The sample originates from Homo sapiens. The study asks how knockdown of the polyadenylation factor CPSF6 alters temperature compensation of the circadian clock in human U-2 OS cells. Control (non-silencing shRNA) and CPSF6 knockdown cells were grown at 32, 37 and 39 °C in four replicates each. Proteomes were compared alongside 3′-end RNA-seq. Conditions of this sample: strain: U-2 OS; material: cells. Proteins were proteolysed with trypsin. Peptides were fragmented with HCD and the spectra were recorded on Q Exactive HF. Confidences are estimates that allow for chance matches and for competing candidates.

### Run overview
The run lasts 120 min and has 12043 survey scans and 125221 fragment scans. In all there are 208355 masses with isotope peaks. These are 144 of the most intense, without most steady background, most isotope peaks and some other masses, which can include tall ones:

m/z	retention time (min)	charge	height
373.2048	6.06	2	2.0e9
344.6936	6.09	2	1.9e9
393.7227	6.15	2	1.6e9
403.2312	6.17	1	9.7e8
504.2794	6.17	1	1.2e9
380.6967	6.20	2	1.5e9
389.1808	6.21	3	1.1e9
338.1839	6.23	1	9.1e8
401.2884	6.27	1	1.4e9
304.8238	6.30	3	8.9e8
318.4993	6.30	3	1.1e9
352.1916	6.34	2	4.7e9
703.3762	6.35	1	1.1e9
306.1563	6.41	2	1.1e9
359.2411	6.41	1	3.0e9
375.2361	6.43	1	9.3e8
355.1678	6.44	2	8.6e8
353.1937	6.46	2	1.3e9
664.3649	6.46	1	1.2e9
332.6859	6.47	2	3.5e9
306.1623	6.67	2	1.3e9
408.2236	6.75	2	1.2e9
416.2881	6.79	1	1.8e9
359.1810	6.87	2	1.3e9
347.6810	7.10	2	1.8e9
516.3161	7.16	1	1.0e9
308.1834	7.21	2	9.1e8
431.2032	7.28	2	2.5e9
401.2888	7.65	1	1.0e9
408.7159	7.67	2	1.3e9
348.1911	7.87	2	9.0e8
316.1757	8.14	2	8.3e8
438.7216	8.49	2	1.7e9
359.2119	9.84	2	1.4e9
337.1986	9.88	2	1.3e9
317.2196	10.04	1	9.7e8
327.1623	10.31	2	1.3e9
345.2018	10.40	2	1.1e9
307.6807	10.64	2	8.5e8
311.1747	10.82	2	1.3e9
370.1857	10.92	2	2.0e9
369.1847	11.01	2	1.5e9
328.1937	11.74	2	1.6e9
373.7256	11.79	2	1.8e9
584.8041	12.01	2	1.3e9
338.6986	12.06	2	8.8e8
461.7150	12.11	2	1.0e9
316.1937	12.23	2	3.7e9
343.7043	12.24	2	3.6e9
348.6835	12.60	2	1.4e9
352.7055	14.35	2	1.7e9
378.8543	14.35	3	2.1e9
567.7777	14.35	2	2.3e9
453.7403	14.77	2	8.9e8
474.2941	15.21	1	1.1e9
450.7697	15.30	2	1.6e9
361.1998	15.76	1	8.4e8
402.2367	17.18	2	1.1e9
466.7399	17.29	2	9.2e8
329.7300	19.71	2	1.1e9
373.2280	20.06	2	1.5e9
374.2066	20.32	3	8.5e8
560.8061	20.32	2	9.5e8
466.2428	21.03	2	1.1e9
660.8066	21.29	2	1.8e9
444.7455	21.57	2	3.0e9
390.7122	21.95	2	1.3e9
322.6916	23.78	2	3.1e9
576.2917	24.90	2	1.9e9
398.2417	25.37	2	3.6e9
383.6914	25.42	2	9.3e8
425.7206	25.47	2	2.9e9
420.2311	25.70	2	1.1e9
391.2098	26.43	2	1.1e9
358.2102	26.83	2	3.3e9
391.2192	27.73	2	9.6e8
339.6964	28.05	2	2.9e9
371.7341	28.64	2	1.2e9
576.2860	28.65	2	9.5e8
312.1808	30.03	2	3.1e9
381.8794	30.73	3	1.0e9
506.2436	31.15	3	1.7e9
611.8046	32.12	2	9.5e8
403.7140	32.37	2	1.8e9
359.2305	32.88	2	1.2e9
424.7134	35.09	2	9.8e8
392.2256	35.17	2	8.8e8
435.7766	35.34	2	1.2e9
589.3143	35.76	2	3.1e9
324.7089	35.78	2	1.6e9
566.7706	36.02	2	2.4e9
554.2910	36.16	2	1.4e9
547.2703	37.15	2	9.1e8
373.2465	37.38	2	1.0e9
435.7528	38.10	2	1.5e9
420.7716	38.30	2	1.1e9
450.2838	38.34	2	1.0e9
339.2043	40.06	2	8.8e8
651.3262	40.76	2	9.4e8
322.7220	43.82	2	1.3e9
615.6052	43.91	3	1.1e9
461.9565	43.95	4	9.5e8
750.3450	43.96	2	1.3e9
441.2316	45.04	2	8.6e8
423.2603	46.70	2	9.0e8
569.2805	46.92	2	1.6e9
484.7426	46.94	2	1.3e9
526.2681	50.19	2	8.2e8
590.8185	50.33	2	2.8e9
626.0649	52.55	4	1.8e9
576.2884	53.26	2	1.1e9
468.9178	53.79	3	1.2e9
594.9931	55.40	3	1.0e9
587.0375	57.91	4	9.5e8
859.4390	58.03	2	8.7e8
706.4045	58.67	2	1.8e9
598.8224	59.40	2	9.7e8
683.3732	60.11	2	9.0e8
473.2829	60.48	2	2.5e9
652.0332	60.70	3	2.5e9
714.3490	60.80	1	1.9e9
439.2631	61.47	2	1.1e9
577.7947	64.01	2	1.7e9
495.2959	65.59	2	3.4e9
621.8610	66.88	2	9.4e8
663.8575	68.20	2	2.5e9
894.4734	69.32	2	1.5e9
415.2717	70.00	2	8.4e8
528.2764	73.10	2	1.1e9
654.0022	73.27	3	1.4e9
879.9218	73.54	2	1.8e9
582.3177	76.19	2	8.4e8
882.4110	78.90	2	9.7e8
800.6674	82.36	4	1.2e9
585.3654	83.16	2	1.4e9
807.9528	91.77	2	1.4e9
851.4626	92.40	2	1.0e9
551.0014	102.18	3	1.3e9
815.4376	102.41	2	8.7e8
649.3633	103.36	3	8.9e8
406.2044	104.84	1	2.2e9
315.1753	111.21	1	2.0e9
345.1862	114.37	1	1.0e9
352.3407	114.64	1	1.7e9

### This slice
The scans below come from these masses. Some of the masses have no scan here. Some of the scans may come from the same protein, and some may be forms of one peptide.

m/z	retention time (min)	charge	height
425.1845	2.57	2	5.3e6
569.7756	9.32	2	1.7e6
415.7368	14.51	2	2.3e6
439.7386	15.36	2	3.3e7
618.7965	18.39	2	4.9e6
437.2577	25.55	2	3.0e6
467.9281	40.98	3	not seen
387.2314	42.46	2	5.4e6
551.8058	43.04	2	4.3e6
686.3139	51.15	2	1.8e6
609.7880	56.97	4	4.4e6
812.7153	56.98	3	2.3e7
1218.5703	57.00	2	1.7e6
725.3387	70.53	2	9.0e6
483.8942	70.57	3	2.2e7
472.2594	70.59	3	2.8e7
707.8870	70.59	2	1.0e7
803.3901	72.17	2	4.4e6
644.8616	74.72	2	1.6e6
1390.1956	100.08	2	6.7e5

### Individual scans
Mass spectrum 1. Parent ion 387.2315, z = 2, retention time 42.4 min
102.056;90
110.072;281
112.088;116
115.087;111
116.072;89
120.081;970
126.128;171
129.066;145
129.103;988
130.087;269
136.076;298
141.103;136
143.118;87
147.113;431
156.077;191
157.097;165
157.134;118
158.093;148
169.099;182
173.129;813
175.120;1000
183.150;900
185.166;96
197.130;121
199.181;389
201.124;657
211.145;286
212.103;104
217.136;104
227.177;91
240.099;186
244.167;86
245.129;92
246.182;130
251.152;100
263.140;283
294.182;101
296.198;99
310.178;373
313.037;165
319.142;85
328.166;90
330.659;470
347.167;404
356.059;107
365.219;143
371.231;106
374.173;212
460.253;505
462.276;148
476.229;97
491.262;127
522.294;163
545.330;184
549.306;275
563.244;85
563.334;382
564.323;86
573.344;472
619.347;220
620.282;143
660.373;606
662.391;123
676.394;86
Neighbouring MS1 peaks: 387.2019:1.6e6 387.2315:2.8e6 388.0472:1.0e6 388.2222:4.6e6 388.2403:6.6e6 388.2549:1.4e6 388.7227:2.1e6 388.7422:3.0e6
Leading candidate: LSLIGDR
Confidence in the match: 0.95
Other contenders: none found
Matched peaks:
- 175.120: y1
- 347.167: y3
- 460.253: y4
- 573.344: y5
- 660.373: y6
- 201.124: b2
- 158.093: y1-NH3
- 296.198: b3-H2O
- 173.129: a2
- 371.231: int(SLIG)
- 112.088: immonium R-NH3

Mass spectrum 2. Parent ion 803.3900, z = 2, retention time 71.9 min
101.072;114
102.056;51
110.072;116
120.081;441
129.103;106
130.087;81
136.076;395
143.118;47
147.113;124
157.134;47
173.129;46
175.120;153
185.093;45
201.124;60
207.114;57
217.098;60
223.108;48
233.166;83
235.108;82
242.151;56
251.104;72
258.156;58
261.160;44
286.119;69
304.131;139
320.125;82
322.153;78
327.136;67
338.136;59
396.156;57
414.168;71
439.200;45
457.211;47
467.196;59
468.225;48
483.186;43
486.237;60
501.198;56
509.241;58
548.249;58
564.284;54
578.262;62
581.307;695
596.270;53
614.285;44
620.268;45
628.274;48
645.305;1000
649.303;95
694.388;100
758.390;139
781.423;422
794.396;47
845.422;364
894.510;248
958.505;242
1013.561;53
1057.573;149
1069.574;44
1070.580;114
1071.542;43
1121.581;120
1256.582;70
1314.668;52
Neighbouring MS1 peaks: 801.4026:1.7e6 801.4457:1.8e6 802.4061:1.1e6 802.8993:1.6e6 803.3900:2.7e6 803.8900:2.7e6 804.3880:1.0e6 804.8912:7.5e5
Leading candidate: FSSYYLSLPPEM[Oxidation]R
Confidence in the match: 0.99
Other contenders: none found
Matched peaks:
- 175.120: y1
- 322.153: y2
- 548.249: y4
- 645.305: y5
- 758.390: y6
- 845.422: y7
- 958.505: y8
- 1121.581: y9
- 235.108: b2
- 258.156: y2-CH4SO
- 581.307: y5-CH4SO
- 628.274: y5-NH3
- 694.388: y6-CH4SO
- 781.423: y7-CH4SO
- 894.510: y8-CH4SO
- 1057.573: y9-CH4SO
- 217.098: b2-H2O
- 304.131: b3-H2O
- 467.196: b4-H2O
- 207.114: a2
- 173.129: int(LS-CO)
- 201.124: int(LS)
- 223.108: int(SY-CO)
- 251.104: int(SY)
- 320.125: int(SSY-H2O)
- 327.136: int(YY)
- 338.136: int(SSY)
- 396.156: int(SYY-H2O)
- 414.168: int(SYY)
- 501.198: int(SSYY)
- 102.056: immonium E
- 120.081: immonium F
- 136.076: immonium Y

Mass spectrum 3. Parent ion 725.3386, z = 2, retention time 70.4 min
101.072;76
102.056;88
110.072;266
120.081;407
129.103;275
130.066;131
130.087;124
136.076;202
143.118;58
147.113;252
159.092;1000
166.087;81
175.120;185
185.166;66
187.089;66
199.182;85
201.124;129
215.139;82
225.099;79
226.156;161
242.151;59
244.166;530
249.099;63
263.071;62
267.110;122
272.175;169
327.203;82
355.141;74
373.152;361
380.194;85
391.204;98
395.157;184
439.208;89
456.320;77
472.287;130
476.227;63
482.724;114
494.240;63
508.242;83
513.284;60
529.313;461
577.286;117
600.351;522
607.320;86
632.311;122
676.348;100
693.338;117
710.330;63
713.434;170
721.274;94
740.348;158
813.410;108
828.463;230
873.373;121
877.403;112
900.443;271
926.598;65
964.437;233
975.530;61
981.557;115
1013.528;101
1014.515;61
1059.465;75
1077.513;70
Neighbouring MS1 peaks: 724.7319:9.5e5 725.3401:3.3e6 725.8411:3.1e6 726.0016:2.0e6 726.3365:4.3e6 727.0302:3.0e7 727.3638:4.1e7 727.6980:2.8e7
Leading candidate: ADWLSHYWM[Oxidation]PK
Confidence in the match: 0.99
Other contenders: none found
Matched peaks:
- 147.113: y1
- 244.166: y2
- 391.204: y3
- 577.286: y4
- 740.348: y5
- 877.403: y6
- 439.208: y6++
- 964.437: y7
- 482.724: y7++
- 1077.513: y8
- 632.311: y9++
- 373.152: b3
- 710.330: b6
- 1059.465: b8
- 129.103: y1-H2O
- 130.087: y1-NH3
- 226.156: y2-H2O
- 327.203: y3-CH4SO
- 513.284: y4-CH4SO
- 676.348: y5-CH4SO
- 813.410: y6-CH4SO
- 900.443: y7-CH4SO
- 1013.528: y8-CH4SO
- 355.141: b3-H2O
- 693.338: precursor-CH4SO++
- 201.124: int(LS)
- 225.099: int(SH)
- 110.072: immonium H
- 136.076: immonium Y
- 159.092: immonium W

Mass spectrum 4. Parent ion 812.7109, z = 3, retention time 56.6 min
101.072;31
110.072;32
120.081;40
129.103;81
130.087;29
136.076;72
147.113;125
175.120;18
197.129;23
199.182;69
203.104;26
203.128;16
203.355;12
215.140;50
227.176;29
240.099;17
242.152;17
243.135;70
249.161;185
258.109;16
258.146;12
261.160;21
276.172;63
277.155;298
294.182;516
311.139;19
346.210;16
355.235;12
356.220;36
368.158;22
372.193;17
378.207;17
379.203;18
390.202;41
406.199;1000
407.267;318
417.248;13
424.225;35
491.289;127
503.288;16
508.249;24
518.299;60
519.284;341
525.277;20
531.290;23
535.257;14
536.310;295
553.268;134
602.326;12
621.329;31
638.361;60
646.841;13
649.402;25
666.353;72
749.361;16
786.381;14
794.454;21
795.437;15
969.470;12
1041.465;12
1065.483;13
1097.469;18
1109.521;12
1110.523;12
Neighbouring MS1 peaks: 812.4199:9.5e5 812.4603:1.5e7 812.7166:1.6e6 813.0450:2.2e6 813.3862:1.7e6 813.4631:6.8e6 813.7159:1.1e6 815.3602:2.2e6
Leading candidate: ILQEYVEHQVDDAM[Oxidation]M[Oxidation]ANAAQK
Confidence in the match: 0.90
Other contenders: none found
Matched peaks:
- 147.113: y1
- 346.210: y3
- 417.248: y4
- 531.290: y5
- 602.326: y6
- 749.361: y7
- 1041.465: y18++
- 227.176: b2
- 355.235: b3
- 129.103: y1-H2O
- 130.087: y1-NH3
- 258.146: y2-NH3
- 199.182: a2
- 101.072: immonium Q
- 110.072: immonium H
- 136.076: immonium Y

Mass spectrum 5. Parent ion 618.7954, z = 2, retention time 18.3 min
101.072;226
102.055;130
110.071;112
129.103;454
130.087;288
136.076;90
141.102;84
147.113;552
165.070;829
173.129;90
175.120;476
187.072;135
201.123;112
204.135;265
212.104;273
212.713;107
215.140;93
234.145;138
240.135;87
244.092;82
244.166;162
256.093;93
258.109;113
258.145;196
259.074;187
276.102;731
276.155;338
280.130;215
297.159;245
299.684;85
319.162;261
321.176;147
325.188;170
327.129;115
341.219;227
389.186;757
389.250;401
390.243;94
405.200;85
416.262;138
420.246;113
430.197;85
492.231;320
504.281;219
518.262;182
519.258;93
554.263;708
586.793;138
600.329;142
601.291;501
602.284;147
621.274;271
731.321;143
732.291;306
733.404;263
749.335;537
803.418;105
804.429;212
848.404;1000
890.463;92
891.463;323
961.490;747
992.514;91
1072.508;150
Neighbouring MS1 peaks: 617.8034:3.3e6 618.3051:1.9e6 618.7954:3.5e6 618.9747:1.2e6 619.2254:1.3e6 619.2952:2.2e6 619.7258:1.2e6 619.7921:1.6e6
Leading candidate: M[Oxidation]QLVQESEEK
Confidence in the match: 0.99
Other contenders: none found
Matched peaks:
- 147.113: y1
- 276.155: y2
- 405.200: y3
- 492.231: y4
- 621.274: y5
- 749.335: y6
- 848.404: y7
- 961.490: y8
- 276.102: b2
- 389.186: b3
- 129.103: y1-H2O
- 130.087: y1-NH3
- 258.145: y2-H2O
- 731.321: y6-H2O
- 212.104: b2-CH4SO
- 259.074: b2-NH3
- 325.188: b3-CH4SO
- 586.793: precursor-CH4SO++
- 258.109: int(QE)
- 341.219: int(QLV)
- 101.072: immonium Q
- 102.055: immonium E

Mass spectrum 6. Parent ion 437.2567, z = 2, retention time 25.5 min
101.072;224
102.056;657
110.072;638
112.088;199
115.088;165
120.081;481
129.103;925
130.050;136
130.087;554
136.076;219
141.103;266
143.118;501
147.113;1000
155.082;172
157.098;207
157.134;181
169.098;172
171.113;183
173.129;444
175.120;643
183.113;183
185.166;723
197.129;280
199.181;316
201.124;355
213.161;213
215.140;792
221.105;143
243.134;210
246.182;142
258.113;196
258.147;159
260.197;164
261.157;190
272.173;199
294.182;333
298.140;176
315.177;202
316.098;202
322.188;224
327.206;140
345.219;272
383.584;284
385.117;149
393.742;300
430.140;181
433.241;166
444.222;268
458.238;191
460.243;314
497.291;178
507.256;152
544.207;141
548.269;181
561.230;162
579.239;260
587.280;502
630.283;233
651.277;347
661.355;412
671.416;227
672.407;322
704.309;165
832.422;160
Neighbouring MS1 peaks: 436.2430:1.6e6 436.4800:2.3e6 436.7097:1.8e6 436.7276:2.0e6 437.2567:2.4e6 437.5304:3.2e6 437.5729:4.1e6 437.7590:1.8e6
Leading candidate: VLLDTANK
Confidence in the match: 0.99
Other contenders: none found
Matched peaks:
- 147.113: y1
- 261.157: y2
- 433.241: y4
- 548.269: y5
- 661.355: y6
- 213.161: b2
- 129.103: y1-H2O
- 130.087: y1-NH3
- 185.166: a2

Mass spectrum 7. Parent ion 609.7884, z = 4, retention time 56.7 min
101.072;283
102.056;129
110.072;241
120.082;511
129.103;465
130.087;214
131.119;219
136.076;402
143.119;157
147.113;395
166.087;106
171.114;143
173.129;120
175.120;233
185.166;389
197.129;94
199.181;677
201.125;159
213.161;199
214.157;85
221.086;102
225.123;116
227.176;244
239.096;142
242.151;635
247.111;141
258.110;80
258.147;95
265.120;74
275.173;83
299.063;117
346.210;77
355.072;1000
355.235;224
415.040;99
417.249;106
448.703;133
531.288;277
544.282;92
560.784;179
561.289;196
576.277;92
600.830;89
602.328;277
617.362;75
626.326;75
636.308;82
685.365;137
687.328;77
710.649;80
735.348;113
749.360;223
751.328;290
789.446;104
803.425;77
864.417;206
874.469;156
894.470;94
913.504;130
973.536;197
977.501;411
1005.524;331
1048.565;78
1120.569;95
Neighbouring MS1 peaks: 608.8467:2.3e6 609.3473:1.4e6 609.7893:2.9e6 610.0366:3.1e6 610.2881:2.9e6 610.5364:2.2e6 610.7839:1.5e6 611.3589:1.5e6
Same neutral mass as scan 4, in a different charge state and at about the same time. Shared peaks include that scan's b2, b3, y1, y3, y4, y5, y6 and y7.
Leading candidate: ILQEYVEHQVDDAM[Oxidation]M[Oxidation]ANAAQK
Confidence in the match: 0.99
Other contenders: none found
Matched peaks:
- 147.113: y1
- 275.173: y2
- 346.210: y3
- 417.249: y4
- 531.288: y5
- 602.328: y6
- 749.360: y7
- 448.703: y8++
- 227.176: b2
- 355.235: b3
- 735.348: b12++
- 129.103: y1-H2O
- 130.087: y1-NH3
- 258.147: y2-NH3
- 685.365: y7-CH4SO
- 199.181: a2
- 101.072: immonium Q
- 102.056: immonium E
- 110.072: immonium H
- 136.076: immonium Y

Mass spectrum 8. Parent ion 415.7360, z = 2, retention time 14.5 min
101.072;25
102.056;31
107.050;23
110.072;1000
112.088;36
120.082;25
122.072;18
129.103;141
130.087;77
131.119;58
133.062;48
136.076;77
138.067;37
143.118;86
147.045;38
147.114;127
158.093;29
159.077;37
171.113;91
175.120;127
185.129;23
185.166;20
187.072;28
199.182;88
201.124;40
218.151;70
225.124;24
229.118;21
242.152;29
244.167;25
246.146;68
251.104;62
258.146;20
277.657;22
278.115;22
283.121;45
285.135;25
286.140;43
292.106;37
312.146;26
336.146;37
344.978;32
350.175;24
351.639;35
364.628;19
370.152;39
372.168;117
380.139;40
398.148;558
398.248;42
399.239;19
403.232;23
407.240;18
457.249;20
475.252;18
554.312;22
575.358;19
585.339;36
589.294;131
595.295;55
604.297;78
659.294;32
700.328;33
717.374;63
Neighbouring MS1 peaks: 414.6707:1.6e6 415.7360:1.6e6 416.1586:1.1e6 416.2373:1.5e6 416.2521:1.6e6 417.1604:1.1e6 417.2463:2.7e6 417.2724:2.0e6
Leading candidate: LLEEQAK
Confidence in the match: 0.80
Other contenders: LIEEQAK (0.10)
The sequence fits with Ile and with Leu.
Matched peaks, taking the likeliest candidate:
- 147.114: y1
- 218.151: y2
- 475.252: y4
- 604.297: y5
- 129.103: y1-H2O
- 130.087: y1-NH3
- 201.124: y2-NH3
- 199.182: a2
- 101.072: immonium Q
- 102.056: immonium E

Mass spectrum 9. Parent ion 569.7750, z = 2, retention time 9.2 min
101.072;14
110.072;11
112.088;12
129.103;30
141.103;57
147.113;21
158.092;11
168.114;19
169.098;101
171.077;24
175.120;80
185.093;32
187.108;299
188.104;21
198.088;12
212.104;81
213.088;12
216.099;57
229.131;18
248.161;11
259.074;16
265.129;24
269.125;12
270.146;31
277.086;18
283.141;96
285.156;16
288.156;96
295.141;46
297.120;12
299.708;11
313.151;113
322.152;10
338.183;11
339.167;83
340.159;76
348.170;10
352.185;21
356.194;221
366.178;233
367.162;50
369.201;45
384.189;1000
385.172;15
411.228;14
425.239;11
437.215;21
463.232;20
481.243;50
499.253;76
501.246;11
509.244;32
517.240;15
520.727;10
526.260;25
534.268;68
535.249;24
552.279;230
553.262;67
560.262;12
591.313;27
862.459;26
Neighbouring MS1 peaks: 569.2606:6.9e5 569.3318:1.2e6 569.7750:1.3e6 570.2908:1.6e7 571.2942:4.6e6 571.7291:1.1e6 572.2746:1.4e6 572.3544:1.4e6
Leading candidate: M[Oxidation]EGTISQQTK
Confidence in the match: 0.90
Other contenders: none found
Matched peaks:
- 147.113: y1
- 248.161: y2
- 591.313: y5
- 862.459: y8
- 277.086: b2
- 129.103: y1-H2O
- 213.088: b2-CH4SO
- 259.074: b2-H2O
- 101.072: immonium Q

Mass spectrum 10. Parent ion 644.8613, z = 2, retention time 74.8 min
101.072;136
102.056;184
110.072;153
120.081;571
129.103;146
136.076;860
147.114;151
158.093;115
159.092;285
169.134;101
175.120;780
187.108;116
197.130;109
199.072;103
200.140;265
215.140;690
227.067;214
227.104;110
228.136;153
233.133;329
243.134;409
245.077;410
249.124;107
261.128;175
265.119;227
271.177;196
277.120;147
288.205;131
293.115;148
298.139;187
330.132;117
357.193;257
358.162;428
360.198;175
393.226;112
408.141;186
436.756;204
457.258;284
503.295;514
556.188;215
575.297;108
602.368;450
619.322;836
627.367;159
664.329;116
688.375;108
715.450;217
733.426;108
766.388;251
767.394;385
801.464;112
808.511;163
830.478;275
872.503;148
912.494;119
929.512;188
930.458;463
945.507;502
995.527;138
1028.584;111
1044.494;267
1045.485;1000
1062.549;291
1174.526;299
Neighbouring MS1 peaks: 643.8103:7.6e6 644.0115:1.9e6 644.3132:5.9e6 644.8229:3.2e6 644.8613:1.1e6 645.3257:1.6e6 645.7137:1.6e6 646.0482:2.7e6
Leading candidate: M[Oxidation]LVQLINQWK
Confidence in the match: 0.90
Other contenders: none found
Matched peaks:
- 147.114: y1
- 575.297: y4
- 688.375: y5
- 801.464: y6
- 929.512: y7
- 1028.584: y8
- 261.128: b2
- 360.198: b3
- 129.103: y1-H2O
- 912.494: y7-NH3
- 197.130: b2-CH4SO
- 233.133: a2
- 101.072: immonium Q
- 159.092: immonium W

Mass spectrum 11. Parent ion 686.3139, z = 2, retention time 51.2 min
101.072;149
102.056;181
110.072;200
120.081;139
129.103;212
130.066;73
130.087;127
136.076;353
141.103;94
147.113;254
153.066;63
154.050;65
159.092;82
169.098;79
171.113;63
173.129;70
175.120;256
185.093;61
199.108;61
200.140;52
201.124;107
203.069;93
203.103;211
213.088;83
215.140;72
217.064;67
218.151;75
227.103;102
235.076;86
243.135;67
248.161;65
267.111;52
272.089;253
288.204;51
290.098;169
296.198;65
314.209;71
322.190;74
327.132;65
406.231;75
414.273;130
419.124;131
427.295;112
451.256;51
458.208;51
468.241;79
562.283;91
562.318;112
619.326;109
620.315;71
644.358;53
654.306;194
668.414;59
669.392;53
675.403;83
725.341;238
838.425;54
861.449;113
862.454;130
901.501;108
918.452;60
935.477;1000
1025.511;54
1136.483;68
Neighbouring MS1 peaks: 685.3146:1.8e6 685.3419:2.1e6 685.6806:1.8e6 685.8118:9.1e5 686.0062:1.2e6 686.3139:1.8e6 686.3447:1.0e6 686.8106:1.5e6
Leading candidate: SDSM[Oxidation]PLYSNWR
Confidence in the match: 0.90
Other contenders: none found
Matched peaks:
- 175.120: y1
- 562.283: y4
- 725.341: y5
- 838.425: y6
- 935.477: y7
- 468.241: y7++
- 203.069: b2
- 290.098: b3
- 918.452: y7-NH3
- 272.089: b3-H2O
- 419.124: b4-H2O
- 654.306: precursor-CH4SO++
- 136.076: immonium Y
- 159.092: immonium W

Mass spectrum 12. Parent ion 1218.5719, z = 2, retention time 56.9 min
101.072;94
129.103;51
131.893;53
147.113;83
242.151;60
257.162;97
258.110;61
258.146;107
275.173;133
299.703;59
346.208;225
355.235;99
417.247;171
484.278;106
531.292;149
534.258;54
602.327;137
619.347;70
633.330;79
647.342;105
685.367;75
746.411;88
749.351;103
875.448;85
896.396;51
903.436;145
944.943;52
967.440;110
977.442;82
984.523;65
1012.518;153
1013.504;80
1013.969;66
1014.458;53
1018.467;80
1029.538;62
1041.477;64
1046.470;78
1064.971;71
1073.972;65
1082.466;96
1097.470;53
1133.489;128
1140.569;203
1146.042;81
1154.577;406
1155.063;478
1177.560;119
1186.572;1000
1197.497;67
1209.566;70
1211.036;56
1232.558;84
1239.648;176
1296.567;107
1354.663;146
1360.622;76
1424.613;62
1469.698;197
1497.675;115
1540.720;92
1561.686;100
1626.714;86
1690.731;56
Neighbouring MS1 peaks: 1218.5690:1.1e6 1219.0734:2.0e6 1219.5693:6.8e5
The same neutral mass as scan 7, at another charge and at about the same time. The peaks in common include scan 7's b3, y1, y2, y3, y4, y5, y6 and y7.
Leading candidate: ILQEYVEHQVDDAM[Oxidation]M[Oxidation]ANAAQK
Confidence in the match: 0.99
Other contenders: none found
Matched peaks:
- 147.113: y1
- 275.173: y2
- 346.208: y3
- 417.247: y4
- 531.292: y5
- 602.327: y6
- 749.351: y7
- 896.396: y8
- 967.440: y9
- 1082.466: y10
- 1197.497: y11
- 1296.567: y12
- 1424.613: y13
- 1561.686: y14
- 1690.731: y15
- 355.235: b3
- 484.278: b4
- 647.342: b5
- 746.411: b6
- 875.448: b7
- 1012.518: b8
- 1140.569: b9
- 1239.648: b10
- 1354.663: b11
- 1469.698: b12
- 1540.720: b13
- 129.103: y1-H2O
- 257.162: y2-H2O
- 258.146: y2-NH3
- 685.367: y7-CH4SO
- 903.436: y9-CH4SO
- 1018.467: y10-CH4SO
- 1133.489: y11-CH4SO
- 1232.558: y12-CH4SO
- 1360.622: y13-CH4SO
- 1497.675: y14-CH4SO
- 1626.714: y15-CH4SO
- 619.347: a5
- 984.523: a8
- 1186.572: precursor-CH4SO++
- 1209.566: precursor-H2O++
- 242.151: int(LQ)
- 258.110: int(QE)
- 534.258: int(LQEY)
- 101.072: immonium Q

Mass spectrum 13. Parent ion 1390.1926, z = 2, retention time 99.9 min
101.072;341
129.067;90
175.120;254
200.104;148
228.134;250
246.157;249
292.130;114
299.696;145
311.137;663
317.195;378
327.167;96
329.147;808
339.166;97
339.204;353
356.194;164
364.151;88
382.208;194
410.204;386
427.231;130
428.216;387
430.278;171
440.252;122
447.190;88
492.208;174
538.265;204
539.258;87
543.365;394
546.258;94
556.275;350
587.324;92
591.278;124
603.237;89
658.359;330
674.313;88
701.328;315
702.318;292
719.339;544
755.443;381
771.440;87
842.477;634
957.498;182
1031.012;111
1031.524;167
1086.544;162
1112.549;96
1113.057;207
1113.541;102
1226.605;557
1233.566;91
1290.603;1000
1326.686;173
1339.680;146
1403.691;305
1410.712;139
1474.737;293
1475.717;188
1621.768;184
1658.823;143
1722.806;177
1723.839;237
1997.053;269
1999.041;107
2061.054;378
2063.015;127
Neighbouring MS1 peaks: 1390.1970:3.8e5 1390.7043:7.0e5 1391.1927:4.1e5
Leading candidate: EAQVQYPLQTFAIGM[Oxidation]EDSPDLLAAR
Confidence in the match: 0.99
Other contenders: none found
Matched peaks:
- 175.120: y1
- 246.157: y2
- 317.195: y3
- 430.278: y4
- 543.365: y5
- 755.443: y7
- 842.477: y8
- 957.498: y9
- 1086.544: y10
- 1233.566: y11
- 1290.603: y12
- 1403.691: y13
- 1474.737: y14
- 2061.054: y19
- 1031.012: y19++
- 1112.549: y20++
- 329.147: b3
- 428.216: b4
- 556.275: b5
- 719.339: b6
- 1226.605: y12-CH4SO
- 1997.053: y19-CH4SO
- 311.137: b3-H2O
- 410.204: b4-H2O
- 538.265: b5-H2O
- 701.328: b6-H2O
- 702.318: b6-NH3
- 200.104: int(AQ)
- 228.134: int(QV)
- 292.130: int(QY)
- 339.204: int(PLQ)
- 356.194: int(QVQ)
- 427.231: int(AQVQ)
- 440.252: int(PLQT)
- 447.190: int(IGM[Oxidation]E)
- 587.324: int(PLQTF)
- 658.359: int(PLQTFA)
- 101.072: immonium Q
- 1113.057: y20++ isotope

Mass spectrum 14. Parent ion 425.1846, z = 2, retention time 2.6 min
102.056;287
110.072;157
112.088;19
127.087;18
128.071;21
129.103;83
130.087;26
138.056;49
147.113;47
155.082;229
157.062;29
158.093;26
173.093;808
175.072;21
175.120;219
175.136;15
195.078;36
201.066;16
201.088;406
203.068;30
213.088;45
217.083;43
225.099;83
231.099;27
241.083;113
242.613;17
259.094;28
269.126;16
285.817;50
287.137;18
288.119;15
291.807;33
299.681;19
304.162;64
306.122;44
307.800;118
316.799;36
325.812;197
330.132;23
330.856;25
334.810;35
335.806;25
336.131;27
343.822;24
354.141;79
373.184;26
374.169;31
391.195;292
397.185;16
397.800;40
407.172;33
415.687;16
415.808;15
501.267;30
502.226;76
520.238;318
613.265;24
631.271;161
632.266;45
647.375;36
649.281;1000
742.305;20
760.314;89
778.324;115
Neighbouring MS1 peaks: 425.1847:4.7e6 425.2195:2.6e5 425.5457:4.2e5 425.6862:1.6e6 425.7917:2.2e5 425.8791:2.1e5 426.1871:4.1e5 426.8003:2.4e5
Leading candidate: AEEESER
Confidence in the match: 0.99
Other contenders: none found
Matched peaks:
- 175.120: y1
- 304.162: y2
- 391.195: y3
- 520.238: y4
- 649.281: y5
- 778.324: y6
- 201.088: b2
- 330.132: b3
- 158.093: y1-NH3
- 287.137: y2-NH3
- 373.184: y3-H2O
- 374.169: y3-NH3
- 502.226: y4-H2O
- 631.271: y5-H2O
- 760.314: y6-H2O
- 173.093: a2
- 217.083: int(ES)
- 231.099: int(EE-CO)
- 241.083: int(EE-H2O)
- 259.094: int(EE)
- 102.056: immonium E
- 112.088: immonium R-NH3

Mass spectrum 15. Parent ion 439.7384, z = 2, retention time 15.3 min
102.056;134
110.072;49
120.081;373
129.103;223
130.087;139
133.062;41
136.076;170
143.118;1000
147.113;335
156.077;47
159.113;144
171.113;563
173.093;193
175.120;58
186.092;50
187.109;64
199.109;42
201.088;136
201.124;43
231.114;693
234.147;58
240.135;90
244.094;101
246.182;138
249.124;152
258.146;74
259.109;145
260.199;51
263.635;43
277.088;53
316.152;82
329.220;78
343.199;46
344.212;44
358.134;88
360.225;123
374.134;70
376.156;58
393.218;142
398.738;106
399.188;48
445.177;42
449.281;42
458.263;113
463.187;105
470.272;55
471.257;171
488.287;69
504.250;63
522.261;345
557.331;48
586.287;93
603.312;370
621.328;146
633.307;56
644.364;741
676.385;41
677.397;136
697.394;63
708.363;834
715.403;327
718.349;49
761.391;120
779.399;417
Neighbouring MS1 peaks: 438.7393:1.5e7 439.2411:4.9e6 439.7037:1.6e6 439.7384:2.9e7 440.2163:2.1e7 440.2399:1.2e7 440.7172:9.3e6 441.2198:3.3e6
Leading candidate: VASVEM[Oxidation]VK
Confidence in the match: 0.99
Other contenders: none found
Matched peaks:
- 147.113: y1
- 246.182: y2
- 393.218: y3
- 522.261: y4
- 621.328: y5
- 708.363: y6
- 779.399: y7
- 171.113: b2
- 258.146: b3
- 129.103: y1-H2O
- 130.087: y1-NH3
- 329.220: y3-CH4SO
- 458.263: y4-CH4SO
- 504.250: y4-H2O
- 557.331: y5-CH4SO
- 644.364: y6-CH4SO
- 715.403: y7-CH4SO
- 761.391: y7-H2O
- 240.135: b3-H2O
- 143.118: a2
- 159.113: int(SV-CO)
- 187.109: int(SV)
- 277.088: int(EM[Oxidation])
- 316.152: int(SVE)
- 376.156: int(VEM[Oxidation])
- 463.187: int(SVEM[Oxidation])
- 102.056: immonium E

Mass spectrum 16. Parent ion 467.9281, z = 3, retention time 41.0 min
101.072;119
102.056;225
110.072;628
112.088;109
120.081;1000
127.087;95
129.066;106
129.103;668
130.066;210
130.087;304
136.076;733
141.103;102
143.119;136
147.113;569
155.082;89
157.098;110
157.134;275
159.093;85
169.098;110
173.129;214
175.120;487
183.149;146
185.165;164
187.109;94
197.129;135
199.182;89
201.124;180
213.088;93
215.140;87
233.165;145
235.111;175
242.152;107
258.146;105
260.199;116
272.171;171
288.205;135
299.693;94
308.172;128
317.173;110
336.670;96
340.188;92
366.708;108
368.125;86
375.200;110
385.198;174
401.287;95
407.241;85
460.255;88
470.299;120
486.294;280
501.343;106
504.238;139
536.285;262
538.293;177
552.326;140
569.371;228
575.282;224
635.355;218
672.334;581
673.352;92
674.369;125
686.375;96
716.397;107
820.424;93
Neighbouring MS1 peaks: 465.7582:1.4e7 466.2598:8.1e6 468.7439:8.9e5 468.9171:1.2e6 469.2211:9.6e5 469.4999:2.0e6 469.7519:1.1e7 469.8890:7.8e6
Leading candidate: KIEVVM[Oxidation]AEPLEK
Confidence in the match: 0.99
Other contenders: none found
Matched peaks:
- 147.113: y1
- 486.294: y4
- 308.172: y5++
- 686.375: y6
- 470.299: b4
- 569.371: b5
- 716.397: b6
- 129.103: y1-H2O
- 130.087: y1-NH3
- 258.146: y2-H2O
- 102.056: immonium E
Another precursor seems to contribute: GIHVEVPPAEAER, charge 3, m/z 468.58; its peaks: y1 175.120, y3 375.200, b4 407.241, b5 536.285, y5 575.282, b6 635.355, y6 672.334

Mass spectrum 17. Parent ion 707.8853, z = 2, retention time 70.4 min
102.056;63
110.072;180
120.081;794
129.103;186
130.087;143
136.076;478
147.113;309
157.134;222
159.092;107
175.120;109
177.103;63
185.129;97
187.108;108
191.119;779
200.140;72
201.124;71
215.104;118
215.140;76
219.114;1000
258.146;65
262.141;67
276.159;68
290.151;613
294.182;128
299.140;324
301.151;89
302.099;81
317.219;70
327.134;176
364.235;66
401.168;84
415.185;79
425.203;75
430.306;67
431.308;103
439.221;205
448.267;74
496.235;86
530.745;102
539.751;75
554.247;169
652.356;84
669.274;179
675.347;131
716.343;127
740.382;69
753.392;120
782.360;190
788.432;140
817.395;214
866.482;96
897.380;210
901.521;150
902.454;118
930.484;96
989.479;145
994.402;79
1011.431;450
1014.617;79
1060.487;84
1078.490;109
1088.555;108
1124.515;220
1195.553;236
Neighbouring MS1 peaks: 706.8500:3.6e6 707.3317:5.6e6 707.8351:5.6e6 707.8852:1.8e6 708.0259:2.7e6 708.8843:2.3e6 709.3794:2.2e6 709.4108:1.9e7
Leading candidate: VDGEIILHLYDK
Confidence in the match: 0.99
Other contenders: none found
Matched peaks:
- 147.113: y1
- 262.141: y2
- 425.203: y3
- 675.347: y5
- 788.432: y6
- 901.521: y7
- 215.104: b2
- 401.168: b4
- 129.103: y1-H2O
- 130.087: y1-NH3
- 496.235: b5-H2O
- 187.108: a2
- 102.056: immonium E
- 110.072: immonium H
- 136.076: immonium Y
Another precursor seems to contribute: AFALNDLDDYEK, charge 2, m/z 707.33; its peaks: b2 219.114, b3 290.151, y3 439.221, y4 554.247, y5 669.274, y6 782.360, y7 897.380, y8 1011.431, y9 1124.515, y10 1195.553

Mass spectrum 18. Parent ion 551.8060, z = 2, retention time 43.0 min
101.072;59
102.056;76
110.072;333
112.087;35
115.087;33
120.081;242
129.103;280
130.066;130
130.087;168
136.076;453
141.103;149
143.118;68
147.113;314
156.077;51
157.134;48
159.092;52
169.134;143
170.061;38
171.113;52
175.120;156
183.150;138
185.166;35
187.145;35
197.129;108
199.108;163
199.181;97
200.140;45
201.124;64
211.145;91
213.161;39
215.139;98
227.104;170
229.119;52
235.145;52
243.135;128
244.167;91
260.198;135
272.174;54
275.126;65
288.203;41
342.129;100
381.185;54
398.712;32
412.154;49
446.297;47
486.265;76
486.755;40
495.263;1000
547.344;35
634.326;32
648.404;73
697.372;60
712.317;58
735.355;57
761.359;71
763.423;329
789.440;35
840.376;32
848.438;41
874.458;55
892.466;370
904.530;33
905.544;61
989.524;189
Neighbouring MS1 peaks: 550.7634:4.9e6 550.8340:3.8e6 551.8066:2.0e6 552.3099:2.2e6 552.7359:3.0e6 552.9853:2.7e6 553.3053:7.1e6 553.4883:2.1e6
Leading candidate: LPEDTTSVLK
Confidence in the match: 0.99
Other contenders: none found
Matched peaks:
- 147.113: y1
- 260.198: y2
- 446.297: y4
- 547.344: y5
- 763.423: y7
- 892.466: y8
- 989.524: y9
- 495.263: y9++
- 211.145: b2
- 129.103: y1-H2O
- 130.087: y1-NH3
- 874.458: y8-H2O
- 183.150: a2
- 185.166: int(VL-CO)
- 199.108: int(PE-CO)
- 213.161: int(VL)
- 227.104: int(PE)
- 342.129: int(PED)
- 102.056: immonium E

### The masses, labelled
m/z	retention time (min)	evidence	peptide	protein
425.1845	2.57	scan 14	AEEESER	ASNS
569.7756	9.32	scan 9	M[Oxidation]EGTISQQTK	CIT
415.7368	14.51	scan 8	LLEEQAK (I or L uncertain)	CIT (or a close relative)
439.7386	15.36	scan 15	VASVEM[Oxidation]VK	ASNS
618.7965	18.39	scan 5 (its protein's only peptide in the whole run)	M[Oxidation]QLVQESEEK	PIGBOS1 (rests on one peptide)
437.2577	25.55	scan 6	VLLDTANK	ASNS
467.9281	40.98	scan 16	KIEVVM[Oxidation]AEPLEK	FRYL
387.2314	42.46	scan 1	LSLIGDR	FRYL
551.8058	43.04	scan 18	LPEDTTSVLK	FRYL
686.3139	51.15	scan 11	SDSM[Oxidation]PLYSNWR	FRYL
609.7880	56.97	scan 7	ILQEYVEHQVDDAM[Oxidation]M[Oxidation]ANAAQK	ASNS
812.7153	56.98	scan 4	ILQEYVEHQVDDAM[Oxidation]M[Oxidation]ANAAQK	ASNS
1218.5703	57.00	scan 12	ILQEYVEHQVDDAM[Oxidation]M[Oxidation]ANAAQK	ASNS
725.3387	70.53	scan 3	ADWLSHYWM[Oxidation]PK	ASNS
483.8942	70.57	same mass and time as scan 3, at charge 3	ADWLSHYWM[Oxidation]PK	ASNS
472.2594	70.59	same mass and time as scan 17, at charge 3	VDGEIILHLYDK	ASNS
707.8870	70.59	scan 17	VDGEIILHLYDK	ASNS
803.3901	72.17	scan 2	FSSYYLSLPPEM[Oxidation]R	ASNS
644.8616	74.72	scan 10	M[Oxidation]LVQLINQWK	FRYL
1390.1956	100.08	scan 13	EAQVQYPLQTFAIGM[Oxidation]EDSPDLLAAR	ASNS

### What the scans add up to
- Scans 1, 10, 11, 16 and 18: 5 peptides of Protein furry homolog-like (FRYL, O94915). These scans cover residues 31-42, 640-649, 1545-1555, 1944-1950 and 2561-2570 of its 3013 residues.
- Scans 2, 3, 4, 6, 7, 12, 13, 14, 15 and 17: 8 peptides of Asparagine synthetase [glutamine-hydrolyzing] (ASNS, P08243). These scans cover residues 96-107, 124-131, 196-203, 276-300, 386-392, 425-437, 484-504 and 530-540 of its 561 residues.
- Scans 8 and 9: 2 peptides of Citron Rho-interacting kinase (CIT, O14578). These scans cover residues 1152-1158 and 1212-1221 of its 2027 residues. 1 of the peptides could also come from a close relative.